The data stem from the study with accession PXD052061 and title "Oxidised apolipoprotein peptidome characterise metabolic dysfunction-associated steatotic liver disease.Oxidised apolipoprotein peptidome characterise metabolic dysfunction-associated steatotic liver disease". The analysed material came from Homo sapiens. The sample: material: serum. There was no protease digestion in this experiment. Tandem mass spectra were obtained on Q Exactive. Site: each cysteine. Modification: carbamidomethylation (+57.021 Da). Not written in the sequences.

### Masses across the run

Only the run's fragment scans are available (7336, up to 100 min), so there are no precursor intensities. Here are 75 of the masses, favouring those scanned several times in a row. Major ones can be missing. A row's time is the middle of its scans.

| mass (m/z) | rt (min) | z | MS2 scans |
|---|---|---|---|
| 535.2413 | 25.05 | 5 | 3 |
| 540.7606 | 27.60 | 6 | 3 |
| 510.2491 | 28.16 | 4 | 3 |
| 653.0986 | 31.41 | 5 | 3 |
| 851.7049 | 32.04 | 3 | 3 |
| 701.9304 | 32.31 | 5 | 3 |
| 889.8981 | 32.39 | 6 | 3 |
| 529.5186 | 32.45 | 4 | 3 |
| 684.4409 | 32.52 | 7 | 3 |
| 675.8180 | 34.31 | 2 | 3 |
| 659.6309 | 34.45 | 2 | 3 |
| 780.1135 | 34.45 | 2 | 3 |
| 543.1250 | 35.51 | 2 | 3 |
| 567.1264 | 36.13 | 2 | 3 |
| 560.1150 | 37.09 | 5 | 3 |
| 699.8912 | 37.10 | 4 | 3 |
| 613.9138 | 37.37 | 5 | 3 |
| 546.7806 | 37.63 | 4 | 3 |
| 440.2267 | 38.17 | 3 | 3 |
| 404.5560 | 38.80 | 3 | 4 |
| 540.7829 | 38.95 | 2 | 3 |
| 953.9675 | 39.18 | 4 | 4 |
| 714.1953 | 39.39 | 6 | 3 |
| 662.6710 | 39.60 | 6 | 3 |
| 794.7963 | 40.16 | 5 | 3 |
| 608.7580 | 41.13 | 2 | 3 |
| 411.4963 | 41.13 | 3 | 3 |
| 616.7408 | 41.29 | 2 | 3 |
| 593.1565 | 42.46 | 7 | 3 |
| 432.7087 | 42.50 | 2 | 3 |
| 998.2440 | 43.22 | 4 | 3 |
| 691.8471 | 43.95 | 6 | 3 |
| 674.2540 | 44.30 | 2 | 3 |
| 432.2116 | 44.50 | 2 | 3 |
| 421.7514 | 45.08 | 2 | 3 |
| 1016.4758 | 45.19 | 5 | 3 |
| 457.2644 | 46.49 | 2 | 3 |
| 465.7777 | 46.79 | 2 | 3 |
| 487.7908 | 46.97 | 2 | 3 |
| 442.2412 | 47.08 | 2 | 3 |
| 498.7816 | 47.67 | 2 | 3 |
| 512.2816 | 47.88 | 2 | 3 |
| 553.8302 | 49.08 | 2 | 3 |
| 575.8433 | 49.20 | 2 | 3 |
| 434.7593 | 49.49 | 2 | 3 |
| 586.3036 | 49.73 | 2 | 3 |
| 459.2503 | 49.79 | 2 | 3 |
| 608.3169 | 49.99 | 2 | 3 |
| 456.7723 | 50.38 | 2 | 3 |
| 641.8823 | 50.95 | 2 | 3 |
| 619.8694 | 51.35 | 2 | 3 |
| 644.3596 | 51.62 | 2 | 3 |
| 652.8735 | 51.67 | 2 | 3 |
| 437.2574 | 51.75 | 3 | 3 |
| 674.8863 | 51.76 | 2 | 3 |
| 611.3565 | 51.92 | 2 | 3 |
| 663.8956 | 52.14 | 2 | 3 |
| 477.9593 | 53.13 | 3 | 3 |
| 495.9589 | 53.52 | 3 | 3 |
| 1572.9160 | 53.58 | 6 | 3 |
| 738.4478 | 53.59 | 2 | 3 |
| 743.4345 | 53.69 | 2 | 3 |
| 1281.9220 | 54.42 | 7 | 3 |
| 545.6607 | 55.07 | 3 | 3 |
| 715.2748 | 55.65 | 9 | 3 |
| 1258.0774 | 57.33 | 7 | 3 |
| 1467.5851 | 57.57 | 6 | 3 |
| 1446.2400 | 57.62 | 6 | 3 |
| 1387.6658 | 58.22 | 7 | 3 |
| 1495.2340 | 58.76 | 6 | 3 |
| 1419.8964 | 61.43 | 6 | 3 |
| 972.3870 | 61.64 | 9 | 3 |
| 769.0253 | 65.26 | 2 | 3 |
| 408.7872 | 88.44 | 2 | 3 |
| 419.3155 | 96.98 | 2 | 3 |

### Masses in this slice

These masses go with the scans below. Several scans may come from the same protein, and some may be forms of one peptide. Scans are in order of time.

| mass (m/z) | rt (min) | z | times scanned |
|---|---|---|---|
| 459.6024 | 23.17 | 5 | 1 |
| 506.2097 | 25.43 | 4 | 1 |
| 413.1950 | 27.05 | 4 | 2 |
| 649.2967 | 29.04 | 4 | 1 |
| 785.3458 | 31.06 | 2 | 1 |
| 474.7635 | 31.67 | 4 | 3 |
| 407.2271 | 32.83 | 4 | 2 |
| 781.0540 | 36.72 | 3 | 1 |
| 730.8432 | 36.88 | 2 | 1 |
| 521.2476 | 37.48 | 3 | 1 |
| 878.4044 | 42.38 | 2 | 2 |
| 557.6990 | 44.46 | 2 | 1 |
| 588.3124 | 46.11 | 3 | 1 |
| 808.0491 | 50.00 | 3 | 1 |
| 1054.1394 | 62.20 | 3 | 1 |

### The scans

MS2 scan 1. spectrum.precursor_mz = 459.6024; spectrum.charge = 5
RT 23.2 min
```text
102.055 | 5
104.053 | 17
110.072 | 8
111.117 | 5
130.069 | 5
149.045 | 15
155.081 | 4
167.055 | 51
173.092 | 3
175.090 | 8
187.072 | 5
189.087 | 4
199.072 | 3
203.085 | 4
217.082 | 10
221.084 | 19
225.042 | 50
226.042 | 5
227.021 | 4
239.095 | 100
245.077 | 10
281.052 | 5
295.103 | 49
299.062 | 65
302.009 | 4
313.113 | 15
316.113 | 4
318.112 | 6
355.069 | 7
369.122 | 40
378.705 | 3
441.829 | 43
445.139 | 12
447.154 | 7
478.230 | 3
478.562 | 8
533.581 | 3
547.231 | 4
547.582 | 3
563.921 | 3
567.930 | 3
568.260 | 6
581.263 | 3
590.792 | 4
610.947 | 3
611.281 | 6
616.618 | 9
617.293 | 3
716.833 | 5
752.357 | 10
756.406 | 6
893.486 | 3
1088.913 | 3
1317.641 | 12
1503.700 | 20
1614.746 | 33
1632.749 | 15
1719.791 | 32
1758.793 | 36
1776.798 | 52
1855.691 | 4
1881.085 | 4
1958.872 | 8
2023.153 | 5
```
Peptide: MADEAGSEADHEGTHSTKRGHA, 0.99
Source protein: Fibrinogen alpha chain (FGA, P02671)
Matched peaks:
  756.406 y_7+
  378.705 y_7++
  893.486 y_8+
  590.792 y_11++
  1317.641 y_12+
  716.833 y_13++
  478.230 y_13+++
  1503.700 y_14+
  752.357 y_14++
  1632.749 y_15+
  1719.791 y_16+
  1776.798 y_17+
  616.618 y_18+++
  203.085 b_2+
  318.112 b_3+
  447.154 b_4+
  1614.746 y_15-H2O+
  1758.793 y_17-H2O+
  1958.872 y_19-H2O+
  175.090 a_2+
  316.113 ADE internal
  102.055 immonium E
  104.053 immonium M
  110.072 immonium H

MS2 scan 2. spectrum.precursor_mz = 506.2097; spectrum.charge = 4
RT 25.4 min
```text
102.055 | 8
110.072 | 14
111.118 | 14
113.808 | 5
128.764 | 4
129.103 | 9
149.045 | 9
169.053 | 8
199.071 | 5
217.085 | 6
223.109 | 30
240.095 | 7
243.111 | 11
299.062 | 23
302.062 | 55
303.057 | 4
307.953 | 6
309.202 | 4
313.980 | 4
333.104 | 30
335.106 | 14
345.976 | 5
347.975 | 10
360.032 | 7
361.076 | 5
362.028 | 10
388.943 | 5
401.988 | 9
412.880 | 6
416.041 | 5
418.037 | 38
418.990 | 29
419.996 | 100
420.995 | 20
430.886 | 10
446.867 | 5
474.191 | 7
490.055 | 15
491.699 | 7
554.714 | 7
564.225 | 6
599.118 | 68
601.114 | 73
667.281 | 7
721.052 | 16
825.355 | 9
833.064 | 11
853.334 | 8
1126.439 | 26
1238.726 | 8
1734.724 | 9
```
Peptide: SYKMADEAGSEADHEGTHS, 0.90
Source protein: Fibrinogen alpha chain (FGA, P02671)
Matched peaks:
  243.111 y_2+
  667.281 y_6+
  853.334 y_8+
  491.699 y_9++
  1126.439 y_11+
  825.355 b_7+
  554.714 y_11-H2O++
  223.109 a_2+
  102.055 immonium E
  110.072 immonium H

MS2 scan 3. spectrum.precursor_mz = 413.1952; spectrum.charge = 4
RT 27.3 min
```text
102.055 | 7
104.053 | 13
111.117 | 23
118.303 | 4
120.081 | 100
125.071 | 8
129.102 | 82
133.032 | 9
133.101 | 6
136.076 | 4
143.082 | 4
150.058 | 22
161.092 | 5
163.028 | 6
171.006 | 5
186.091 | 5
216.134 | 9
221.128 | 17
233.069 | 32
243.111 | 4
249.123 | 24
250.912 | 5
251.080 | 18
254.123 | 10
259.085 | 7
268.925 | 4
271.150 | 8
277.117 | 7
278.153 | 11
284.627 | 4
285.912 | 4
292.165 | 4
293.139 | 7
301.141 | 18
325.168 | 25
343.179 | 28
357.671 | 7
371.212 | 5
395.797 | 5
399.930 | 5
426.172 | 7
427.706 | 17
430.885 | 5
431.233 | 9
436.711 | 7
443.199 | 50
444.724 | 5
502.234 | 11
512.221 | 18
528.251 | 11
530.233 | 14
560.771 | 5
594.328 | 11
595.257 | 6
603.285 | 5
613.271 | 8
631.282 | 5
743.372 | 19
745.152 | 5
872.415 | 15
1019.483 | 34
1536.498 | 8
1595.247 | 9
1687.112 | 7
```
Peptide: NRGDSTFESKSYKM, 0.99
Source protein: Fibrinogen alpha chain (FGA, P02671)
Matched peaks:
  150.058 y_1+
  278.153 y_2+
  528.251 y_4+
  743.372 y_6+
  872.415 y_7+
  436.711 y_7++
  1019.483 y_8+
  560.771 y_9++
  271.150 b_2+
  443.199 b_4+
  530.233 b_5+
  631.282 b_6+
  427.706 y_7-H2O++
  254.123 b_2-NH3+
  426.172 b_4-NH3+
  512.221 b_5-H2O+
  613.271 b_6-H2O+
  502.234 a_5+
  603.285 a_6+
  216.134 SK internal
  221.128 TF-CO internal
  249.123 TF internal
  277.117 FE internal
  292.165 YK internal
  102.055 immonium E
  104.053 immonium M
  120.081 immonium F
  136.076 immonium Y

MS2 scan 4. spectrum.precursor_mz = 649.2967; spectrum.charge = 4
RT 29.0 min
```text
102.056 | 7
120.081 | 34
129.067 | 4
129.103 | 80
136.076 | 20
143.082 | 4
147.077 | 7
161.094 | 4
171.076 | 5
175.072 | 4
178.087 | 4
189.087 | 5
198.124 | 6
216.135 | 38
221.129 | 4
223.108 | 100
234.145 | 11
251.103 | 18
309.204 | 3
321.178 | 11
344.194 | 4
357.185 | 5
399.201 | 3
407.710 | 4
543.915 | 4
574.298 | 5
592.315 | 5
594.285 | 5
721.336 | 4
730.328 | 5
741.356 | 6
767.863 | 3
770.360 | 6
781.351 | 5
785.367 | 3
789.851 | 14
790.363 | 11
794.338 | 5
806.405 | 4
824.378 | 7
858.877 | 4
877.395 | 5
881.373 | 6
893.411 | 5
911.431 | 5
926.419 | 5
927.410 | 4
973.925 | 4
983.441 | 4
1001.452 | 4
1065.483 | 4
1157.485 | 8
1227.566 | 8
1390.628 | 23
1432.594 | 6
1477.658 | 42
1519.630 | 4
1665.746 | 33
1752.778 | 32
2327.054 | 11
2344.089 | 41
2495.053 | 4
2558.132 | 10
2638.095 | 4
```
Peptide: SYSKQFTSSTSYNRGDSTFESKS, 0.99
Source protein: Fibrinogen alpha chain (FGA, P02671)
Matched peaks:
  234.145 y_2+
  321.178 y_3+
  161.094 y_3++
  785.367 y_7+
  1227.566 y_11+
  1390.628 y_12+
  1477.658 y_13+
  789.851 y_14++
  1665.746 y_15+
  1752.778 y_16+
  927.410 y_17++
  2344.089 y_21+
  251.103 b_2+
  594.285 b_5+
  741.356 b_6+
  216.135 y_2-H2O+
  730.328 y_13-H2O++
  781.351 y_14-NH3++
  2327.054 y_21-NH3+
  824.378 b_7-H2O+
  911.431 b_8-H2O+
  223.108 a_2+
  147.077 SS-CO internal
  171.076 TS-H2O internal
  175.072 SS internal
  189.087 TS internal
  344.194 SKQ internal
  102.056 immonium E
  120.081 immonium F
  136.076 immonium Y

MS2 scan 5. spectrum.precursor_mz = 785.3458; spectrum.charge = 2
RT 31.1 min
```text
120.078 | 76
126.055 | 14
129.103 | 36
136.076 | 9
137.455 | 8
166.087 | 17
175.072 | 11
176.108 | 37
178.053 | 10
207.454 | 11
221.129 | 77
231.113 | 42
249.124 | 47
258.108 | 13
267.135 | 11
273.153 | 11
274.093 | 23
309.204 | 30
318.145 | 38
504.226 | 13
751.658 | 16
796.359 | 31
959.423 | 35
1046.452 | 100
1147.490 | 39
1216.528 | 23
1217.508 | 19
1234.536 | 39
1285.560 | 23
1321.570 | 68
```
Peptide: FTSSTSYNRGDSTF, 0.99
Source protein: Fibrinogen alpha chain (FGA, P02671)
Matched peaks:
  166.087 y_1+
  267.135 y_2+
  796.359 y_7+
  959.423 y_8+
  1046.452 y_9+
  1234.536 y_11+
  1321.570 y_12+
  249.124 b_2+
  1216.528 b_11+
  1217.508 y_11-NH3+
  231.113 b_2-H2O+
  318.145 b_3-H2O+
  221.129 a_2+
  175.072 SS internal
  136.076 immonium Y

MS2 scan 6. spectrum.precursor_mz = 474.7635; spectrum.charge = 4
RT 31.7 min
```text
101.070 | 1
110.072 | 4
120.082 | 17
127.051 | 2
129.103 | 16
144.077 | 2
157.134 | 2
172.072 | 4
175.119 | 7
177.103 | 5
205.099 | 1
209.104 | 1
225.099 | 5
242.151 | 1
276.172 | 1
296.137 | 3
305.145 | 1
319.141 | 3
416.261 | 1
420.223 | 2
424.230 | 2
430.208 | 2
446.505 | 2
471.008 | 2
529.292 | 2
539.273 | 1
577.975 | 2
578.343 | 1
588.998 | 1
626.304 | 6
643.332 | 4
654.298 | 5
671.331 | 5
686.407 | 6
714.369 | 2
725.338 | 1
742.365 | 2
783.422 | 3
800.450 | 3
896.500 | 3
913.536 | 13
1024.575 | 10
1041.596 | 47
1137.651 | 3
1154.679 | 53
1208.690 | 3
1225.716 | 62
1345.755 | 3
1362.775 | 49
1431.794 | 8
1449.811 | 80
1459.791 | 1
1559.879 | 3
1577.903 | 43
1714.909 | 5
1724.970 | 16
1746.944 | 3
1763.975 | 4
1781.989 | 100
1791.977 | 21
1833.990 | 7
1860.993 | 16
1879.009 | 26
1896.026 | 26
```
Peptide: NGFKSHALQLNNRQIR, 0.99
Source protein: Complement C4-A (C4A, P0C0L4) (or a close relative)
Matched peaks:
  175.119 y_1+
  416.261 y_3+
  686.407 y_5+
  800.450 y_6+
  913.536 y_7+
  1041.596 y_8+
  1154.679 y_9+
  1225.716 y_10+
  1362.775 y_11+
  1449.811 y_12+
  1577.903 y_13+
  1724.970 y_14+
  1781.989 y_15+
  172.072 b_2+
  319.141 b_3+
  671.331 b_6+
  742.365 b_7+
  783.422 y_6-NH3+
  1024.575 y_8-NH3+
  1137.651 y_9-NH3+
  1208.690 y_10-NH3+
  1345.755 y_11-NH3+
  1431.794 y_12-H2O+
  1559.879 y_13-H2O+
  1763.975 y_15-H2O+
  430.208 b_4-NH3+
  654.298 b_6-NH3+
  725.338 b_7-NH3+
  144.077 a_2+
  643.332 a_6+
  714.369 a_7+
  1896.026 precursor+
  177.103 GF-CO internal
  205.099 GF internal
  209.104 HA internal
  225.099 SH internal
  242.151 LQ internal
  276.172 FK internal
  296.137 SHA internal
  420.223 GFKS internal
  424.230 KSHA internal
  101.070 immonium Q
  110.072 immonium H
  120.082 immonium F

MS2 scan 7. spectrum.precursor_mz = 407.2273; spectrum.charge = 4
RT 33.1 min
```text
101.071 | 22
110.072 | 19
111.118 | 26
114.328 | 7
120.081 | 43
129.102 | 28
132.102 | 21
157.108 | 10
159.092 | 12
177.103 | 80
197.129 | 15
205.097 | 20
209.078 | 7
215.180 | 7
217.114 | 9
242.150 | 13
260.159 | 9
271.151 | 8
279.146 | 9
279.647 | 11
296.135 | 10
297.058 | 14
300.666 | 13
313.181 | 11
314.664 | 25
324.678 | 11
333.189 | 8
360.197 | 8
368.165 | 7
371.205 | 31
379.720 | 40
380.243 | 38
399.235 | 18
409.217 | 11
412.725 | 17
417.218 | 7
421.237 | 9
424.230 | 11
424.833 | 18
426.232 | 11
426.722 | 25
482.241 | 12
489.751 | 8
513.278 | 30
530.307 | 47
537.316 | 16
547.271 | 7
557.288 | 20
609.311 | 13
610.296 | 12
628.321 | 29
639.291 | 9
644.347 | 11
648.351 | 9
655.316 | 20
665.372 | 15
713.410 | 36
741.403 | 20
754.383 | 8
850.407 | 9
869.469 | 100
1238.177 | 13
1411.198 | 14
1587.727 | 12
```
Peptide: GFKSHALQLNNRQI, 0.99
Source protein: Complement C4-A (C4A, P0C0L4) (or a close relative)
Matched peaks:
  132.102 y_1+
  260.159 y_2+
  530.307 y_4+
  644.347 y_5+
  205.097 b_2+
  333.189 b_3+
  557.288 b_5+
  279.146 b_5++
  628.321 b_6+
  314.664 b_6++
  741.403 b_7+
  371.205 b_7++
  869.469 b_8+
  242.150 y_2-H2O+
  399.235 y_3-NH3+
  513.278 y_4-NH3+
  426.232 b_8-H2O++
  426.722 b_8-NH3++
  177.103 a_2+
  713.410 a_7+
  271.151 NR internal
  296.135 SHA internal
  409.217 SHAL internal
  424.230 KSHA internal
  101.071 immonium Q
  110.072 immonium H
  120.081 immonium F

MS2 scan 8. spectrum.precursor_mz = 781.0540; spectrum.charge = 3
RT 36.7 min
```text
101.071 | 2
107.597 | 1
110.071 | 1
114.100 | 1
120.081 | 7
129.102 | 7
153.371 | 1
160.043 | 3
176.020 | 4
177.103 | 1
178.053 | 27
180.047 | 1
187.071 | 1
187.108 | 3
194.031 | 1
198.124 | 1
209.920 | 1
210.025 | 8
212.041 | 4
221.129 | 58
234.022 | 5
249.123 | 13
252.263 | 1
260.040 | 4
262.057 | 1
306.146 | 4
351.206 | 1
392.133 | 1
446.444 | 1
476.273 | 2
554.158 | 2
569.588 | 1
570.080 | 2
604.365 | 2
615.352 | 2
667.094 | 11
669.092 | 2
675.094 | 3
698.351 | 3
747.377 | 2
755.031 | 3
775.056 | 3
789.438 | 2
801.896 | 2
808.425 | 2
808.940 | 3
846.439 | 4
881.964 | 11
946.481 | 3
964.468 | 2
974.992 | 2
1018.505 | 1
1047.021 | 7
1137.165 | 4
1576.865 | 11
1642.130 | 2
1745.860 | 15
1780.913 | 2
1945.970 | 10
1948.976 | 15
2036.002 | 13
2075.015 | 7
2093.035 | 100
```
Peptide: TFGSGEADCGLRPLFEKKSLE, 0.90
Source protein: Prothrombin (F2, P00734)
Matched peaks:
  476.273 y_4+
  604.365 y_5+
  1576.865 y_13+
  846.439 y_14++
  881.964 y_15++
  946.481 y_16++
  1948.976 y_17+
  974.992 y_17++
  2036.002 y_18+
  1018.505 y_18++
  2093.035 y_19+
  1047.021 y_19++
  698.351 y_19+++
  249.123 b_2+
  306.146 b_3+
  615.352 y_10-NH3++
  1745.860 y_15-NH3+
  2075.015 y_19-H2O+
  221.129 a_2+
  775.056 precursor-H2O+++
  187.071 GE internal
  120.081 immonium F

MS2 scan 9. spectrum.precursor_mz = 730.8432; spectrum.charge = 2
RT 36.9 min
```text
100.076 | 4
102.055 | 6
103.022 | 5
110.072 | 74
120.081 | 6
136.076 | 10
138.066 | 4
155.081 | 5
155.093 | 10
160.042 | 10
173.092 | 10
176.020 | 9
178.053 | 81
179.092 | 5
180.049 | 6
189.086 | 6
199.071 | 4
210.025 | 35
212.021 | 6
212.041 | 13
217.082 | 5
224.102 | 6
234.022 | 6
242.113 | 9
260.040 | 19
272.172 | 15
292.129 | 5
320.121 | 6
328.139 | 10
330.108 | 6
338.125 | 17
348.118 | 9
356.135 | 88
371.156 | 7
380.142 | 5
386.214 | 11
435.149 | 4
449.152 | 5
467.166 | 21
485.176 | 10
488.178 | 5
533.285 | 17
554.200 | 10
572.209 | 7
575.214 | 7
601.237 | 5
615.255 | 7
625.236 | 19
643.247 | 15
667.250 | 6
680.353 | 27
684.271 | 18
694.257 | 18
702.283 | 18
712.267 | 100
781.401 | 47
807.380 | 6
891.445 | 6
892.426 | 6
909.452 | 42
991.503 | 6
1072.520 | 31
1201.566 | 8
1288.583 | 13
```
Peptide: ATSEYQTFFNPR, 0.99
Source protein: Prothrombin (F2, P00734)
Matched peaks:
  272.172 y_2+
  386.214 y_3+
  533.285 y_4+
  680.353 y_5+
  781.401 y_6+
  909.452 y_7+
  1072.520 y_8+
  1201.566 y_9+
  1288.583 y_10+
  173.092 b_2+
  891.445 y_7-H2O+
  892.426 y_7-NH3+
  155.081 b_2-H2O+
  242.113 b_3-H2O+
  371.156 b_4-H2O+
  380.142 SEY internal
  102.055 immonium E
  120.081 immonium F
  136.076 immonium Y

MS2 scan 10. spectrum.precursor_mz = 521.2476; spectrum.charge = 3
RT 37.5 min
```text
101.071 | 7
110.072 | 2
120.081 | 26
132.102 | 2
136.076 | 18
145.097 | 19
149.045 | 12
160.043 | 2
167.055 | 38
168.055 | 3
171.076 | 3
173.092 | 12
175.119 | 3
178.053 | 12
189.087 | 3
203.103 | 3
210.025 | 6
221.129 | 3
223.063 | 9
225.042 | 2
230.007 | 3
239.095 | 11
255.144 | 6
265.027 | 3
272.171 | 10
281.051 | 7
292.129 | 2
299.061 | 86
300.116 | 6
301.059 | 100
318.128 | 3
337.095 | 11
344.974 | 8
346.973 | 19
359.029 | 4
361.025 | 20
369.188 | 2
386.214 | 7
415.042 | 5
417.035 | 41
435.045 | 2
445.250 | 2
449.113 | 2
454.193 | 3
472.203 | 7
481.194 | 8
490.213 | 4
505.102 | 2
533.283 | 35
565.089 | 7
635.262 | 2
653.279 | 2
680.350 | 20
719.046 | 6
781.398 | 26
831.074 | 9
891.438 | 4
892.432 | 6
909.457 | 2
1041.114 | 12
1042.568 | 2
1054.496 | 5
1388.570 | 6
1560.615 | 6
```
Compared with scan 9, this peptide measures about 101.05 Da heavier. Shared peaks include scan 9's y_2+, y_3+, y_4+, y_5+, y_6+ and y_7+.
Peptide: TATSEYQTFFNPR, 0.99
Source protein: Prothrombin (F2, P00734)
Matched peaks:
  175.119 y_1+
  272.171 y_2+
  386.214 y_3+
  533.283 y_4+
  680.350 y_5+
  781.398 y_6+
  909.457 y_7+
  173.092 b_2+
  490.213 b_5+
  653.279 b_6+
  255.144 y_2-NH3+
  369.188 y_3-NH3+
  891.438 y_7-H2O+
  892.432 y_7-NH3+
  472.203 b_5-H2O+
  635.262 b_6-H2O+
  145.097 a_2+
  318.128 TSE internal
  481.194 TSEY internal
  101.071 immonium Q
  120.081 immonium F
  136.076 immonium Y

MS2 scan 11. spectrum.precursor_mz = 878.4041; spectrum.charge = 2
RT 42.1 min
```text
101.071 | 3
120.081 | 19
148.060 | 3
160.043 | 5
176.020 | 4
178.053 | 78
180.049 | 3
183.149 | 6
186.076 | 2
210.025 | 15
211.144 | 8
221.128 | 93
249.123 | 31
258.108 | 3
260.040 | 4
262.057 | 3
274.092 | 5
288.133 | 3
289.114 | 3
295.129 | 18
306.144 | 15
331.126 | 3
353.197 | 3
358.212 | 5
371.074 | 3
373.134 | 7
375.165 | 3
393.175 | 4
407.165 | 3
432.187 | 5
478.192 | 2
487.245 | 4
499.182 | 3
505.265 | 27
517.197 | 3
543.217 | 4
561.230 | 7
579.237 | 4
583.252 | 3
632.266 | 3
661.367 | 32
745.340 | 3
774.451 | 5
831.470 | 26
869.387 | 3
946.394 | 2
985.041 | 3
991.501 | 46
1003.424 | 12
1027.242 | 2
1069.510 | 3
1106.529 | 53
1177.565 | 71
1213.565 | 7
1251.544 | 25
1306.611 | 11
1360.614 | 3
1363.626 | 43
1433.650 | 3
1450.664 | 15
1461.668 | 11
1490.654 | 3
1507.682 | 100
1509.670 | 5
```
Relative to scan 8, this peptide measures about 585.35 Da lighter. Recurring here: scan 8's b_2+ and b_3+. Shifted by that mass: scan 8's y_13+ to 991.501 (y_8+ here), y_17+ to 1363.626 (y_12+ here), y_18+ to 1450.664 (y_13+ here), y_19+ to 1507.682 (y_14+ here).
Peptide: TFGSGEADCGLRPLFE, 0.99
Source protein: Prothrombin (F2, P00734)
Matched peaks:
  148.060 y_1+
  295.129 y_2+
  505.265 y_4+
  661.367 y_5+
  774.451 y_6+
  831.470 y_7+
  991.501 y_8+
  1106.529 y_9+
  1177.565 y_10+
  1306.611 y_11+
  1363.626 y_12+
  1450.664 y_13+
  1507.682 y_14+
  249.123 b_2+
  306.144 b_3+
  393.175 b_4+
  579.237 b_6+
  1251.544 b_12+
  1461.668 b_14+
  487.245 y_8-H2O++
  1433.650 y_13-NH3+
  1490.654 y_14-NH3+
  745.340 y_14-H2O++
  288.133 b_3-H2O+
  375.165 b_4-H2O+
  432.187 b_5-H2O+
  561.230 b_6-H2O+
  632.266 b_7-H2O+
  221.128 a_2+
  869.387 precursor-H2O++
  183.149 PL-CO internal
  211.144 PL internal
  258.108 GEA internal
  331.126 GSGE internal
  358.212 PLF internal
  373.134 GEAD internal
  120.081 immonium F

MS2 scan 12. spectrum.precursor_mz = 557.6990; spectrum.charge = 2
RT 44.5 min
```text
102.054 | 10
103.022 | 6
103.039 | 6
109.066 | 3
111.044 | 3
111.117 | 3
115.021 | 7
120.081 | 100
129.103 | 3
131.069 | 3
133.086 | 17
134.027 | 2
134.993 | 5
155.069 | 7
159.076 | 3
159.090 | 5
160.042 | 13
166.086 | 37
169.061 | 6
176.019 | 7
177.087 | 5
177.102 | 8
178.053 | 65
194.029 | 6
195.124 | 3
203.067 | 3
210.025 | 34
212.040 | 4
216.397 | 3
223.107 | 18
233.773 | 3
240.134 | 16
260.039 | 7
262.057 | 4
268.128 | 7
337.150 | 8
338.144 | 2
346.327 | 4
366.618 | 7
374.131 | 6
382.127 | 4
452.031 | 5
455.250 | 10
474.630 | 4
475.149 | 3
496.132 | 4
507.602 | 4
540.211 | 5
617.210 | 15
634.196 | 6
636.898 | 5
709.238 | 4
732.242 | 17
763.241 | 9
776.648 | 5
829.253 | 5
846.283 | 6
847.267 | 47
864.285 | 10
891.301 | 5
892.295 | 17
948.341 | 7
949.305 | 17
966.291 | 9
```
Peptide: unassigned

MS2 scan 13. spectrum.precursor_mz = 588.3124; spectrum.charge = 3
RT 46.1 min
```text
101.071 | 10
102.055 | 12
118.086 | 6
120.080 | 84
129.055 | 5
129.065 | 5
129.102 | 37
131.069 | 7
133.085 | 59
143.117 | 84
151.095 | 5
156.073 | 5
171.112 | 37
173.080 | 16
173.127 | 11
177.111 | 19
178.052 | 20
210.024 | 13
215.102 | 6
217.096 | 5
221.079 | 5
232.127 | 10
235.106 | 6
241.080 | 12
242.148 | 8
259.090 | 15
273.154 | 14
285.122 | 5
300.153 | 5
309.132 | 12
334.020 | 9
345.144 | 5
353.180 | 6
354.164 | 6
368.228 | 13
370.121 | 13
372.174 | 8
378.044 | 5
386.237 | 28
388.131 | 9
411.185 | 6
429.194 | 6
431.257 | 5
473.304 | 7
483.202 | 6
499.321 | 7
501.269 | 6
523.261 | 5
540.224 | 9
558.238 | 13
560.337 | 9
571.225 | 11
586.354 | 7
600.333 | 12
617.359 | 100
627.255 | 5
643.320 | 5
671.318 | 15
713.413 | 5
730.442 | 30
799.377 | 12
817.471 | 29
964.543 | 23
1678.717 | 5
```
Peptide: GLEEELQFSLGSKINV, 0.99
Source protein: Complement C4-A (C4A, P0C0L4) (or a close relative)
Matched peaks:
  118.086 y_1+
  232.127 y_2+
  473.304 y_4+
  560.337 y_5+
  617.359 y_6+
  730.442 y_7+
  817.471 y_8+
  964.543 y_9+
  171.112 b_2+
  300.153 b_3+
  429.194 b_4+
  558.238 b_5+
  671.318 b_6+
  799.377 b_7+
  215.102 y_2-NH3+
  600.333 y_6-NH3+
  713.413 y_7-NH3+
  411.185 b_4-H2O+
  540.224 b_5-H2O+
  143.117 a_2+
  217.096 FS-H2O internal
  235.106 FS internal
  241.080 EE-H2O internal
  242.148 LQ internal
  259.090 EE internal
  273.154 GSK internal
  354.164 LEE-H2O internal
  370.121 EEE-H2O internal
  372.174 LEE internal
  386.237 LGSK internal
  388.131 EEE internal
  101.071 immonium Q
  102.055 immonium E
  120.080 immonium F

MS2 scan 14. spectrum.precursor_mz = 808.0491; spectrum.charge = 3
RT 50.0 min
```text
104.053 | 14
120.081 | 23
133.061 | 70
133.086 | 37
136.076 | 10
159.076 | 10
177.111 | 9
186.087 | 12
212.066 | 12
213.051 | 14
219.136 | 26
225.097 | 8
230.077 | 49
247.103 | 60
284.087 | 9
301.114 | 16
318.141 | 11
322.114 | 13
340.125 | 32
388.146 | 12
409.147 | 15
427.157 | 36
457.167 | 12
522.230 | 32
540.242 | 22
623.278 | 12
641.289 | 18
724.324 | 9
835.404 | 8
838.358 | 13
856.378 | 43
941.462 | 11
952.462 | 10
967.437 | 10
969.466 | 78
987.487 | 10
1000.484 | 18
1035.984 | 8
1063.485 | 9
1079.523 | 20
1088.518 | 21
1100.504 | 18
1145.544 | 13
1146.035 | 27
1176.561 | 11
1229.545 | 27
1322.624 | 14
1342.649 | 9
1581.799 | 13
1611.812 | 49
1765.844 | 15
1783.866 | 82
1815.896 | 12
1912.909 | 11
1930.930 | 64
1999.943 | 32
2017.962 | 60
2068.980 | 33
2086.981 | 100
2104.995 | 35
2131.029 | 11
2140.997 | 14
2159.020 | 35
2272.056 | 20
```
Peptide: DSHSLTTNIMEILRGDFSSANN, 0.99
Source protein: Fibrinogen alpha chain (FGA, P02671)
Matched peaks:
  133.061 y_1+
  247.103 y_2+
  318.141 y_3+
  1322.624 y_12+
  340.125 b_3+
  427.157 b_4+
  540.242 b_5+
  641.289 b_6+
  856.378 b_8+
  969.466 b_9+
  1100.504 b_10+
  1229.545 b_11+
  1611.812 b_14+
  1783.866 b_16+
  1930.930 b_17+
  2017.962 b_18+
  2104.995 b_19+
  1088.518 b_20++
  1145.544 b_21++
  230.077 y_2-NH3+
  301.114 y_3-NH3+
  388.146 y_4-NH3+
  1063.485 y_10-NH3+
  1176.561 y_11-NH3+
  322.114 b_3-H2O+
  409.147 b_4-H2O+
  522.230 b_5-H2O+
  623.278 b_6-H2O+
  724.324 b_7-H2O+
  1765.844 b_16-H2O+
  1912.909 b_17-H2O+
  1999.943 b_18-H2O+
  1000.484 b_18-H2O++
  2086.981 b_19-H2O+
  2159.020 b_20-NH3+
  1079.523 b_20-H2O++
  2272.056 b_21-H2O+
  941.462 a_9+
  159.076 SA internal
  186.087 AN internal
  225.097 SH internal
  104.053 immonium M
  120.081 immonium F

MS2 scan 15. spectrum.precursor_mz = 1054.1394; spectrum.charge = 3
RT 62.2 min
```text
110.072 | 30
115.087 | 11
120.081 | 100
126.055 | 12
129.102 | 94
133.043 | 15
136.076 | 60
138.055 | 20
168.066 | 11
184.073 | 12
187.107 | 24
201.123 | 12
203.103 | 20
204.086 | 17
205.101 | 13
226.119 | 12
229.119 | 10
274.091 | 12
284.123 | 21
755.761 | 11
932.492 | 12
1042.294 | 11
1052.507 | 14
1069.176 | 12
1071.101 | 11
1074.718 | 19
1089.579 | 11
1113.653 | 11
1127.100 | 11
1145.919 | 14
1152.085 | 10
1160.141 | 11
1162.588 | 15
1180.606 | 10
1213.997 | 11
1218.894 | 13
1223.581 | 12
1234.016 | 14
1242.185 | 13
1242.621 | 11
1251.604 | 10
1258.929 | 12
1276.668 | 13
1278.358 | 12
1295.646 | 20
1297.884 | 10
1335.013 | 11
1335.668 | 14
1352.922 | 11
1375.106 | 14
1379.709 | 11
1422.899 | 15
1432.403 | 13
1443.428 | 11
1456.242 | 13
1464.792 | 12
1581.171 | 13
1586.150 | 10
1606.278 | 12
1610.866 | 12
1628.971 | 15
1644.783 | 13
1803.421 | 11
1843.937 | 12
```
Peptide: no confident match

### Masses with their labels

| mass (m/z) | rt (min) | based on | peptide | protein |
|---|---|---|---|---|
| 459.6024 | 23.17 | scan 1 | MADEAGSEADHEGTHSTKRGHA | FGA |
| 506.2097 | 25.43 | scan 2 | SYKMADEAGSEADHEGTHS | FGA |
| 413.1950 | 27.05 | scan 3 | NRGDSTFESKSYKM | FGA |
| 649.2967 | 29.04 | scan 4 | SYSKQFTSSTSYNRGDSTFESKS | FGA |
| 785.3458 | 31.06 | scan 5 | FTSSTSYNRGDSTF | FGA |
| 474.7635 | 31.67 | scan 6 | NGFKSHALQLNNRQIR | C4A (or a close relative) |
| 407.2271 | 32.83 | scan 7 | GFKSHALQLNNRQI | C4A (or a close relative) |
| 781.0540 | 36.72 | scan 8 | TFGSGEADCGLRPLFEKKSLE | F2 |
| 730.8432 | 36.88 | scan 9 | ATSEYQTFFNPR | F2 |
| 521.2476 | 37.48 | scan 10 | TATSEYQTFFNPR | F2 |
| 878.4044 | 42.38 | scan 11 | TFGSGEADCGLRPLFE | F2 |
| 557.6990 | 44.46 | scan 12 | unlabelled | - |
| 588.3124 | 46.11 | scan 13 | GLEEELQFSLGSKINV | C4A (or a close relative) |
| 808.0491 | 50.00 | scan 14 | DSHSLTTNIMEILRGDFSSANN | FGA |
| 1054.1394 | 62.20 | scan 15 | unlabelled | - |

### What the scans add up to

- Scans 1, 2, 3, 4, 5 and 14: 6 peptides of Fibrinogen alpha chain (FGA, P02671). These scans cover residues 101-122 and 578-624 of its 866 residues.
- Scans 6, 7 and 13: 3 peptides of Complement C4-A (C4A, P0C0L4). These scans cover residues 1337-1368 of its 1744 residues. Each could also come from a close relative.
- Scans 8, 9, 10 and 11: 4 peptides of Prothrombin (F2, P00734). These scans cover residues 315-348 of its 622 residues.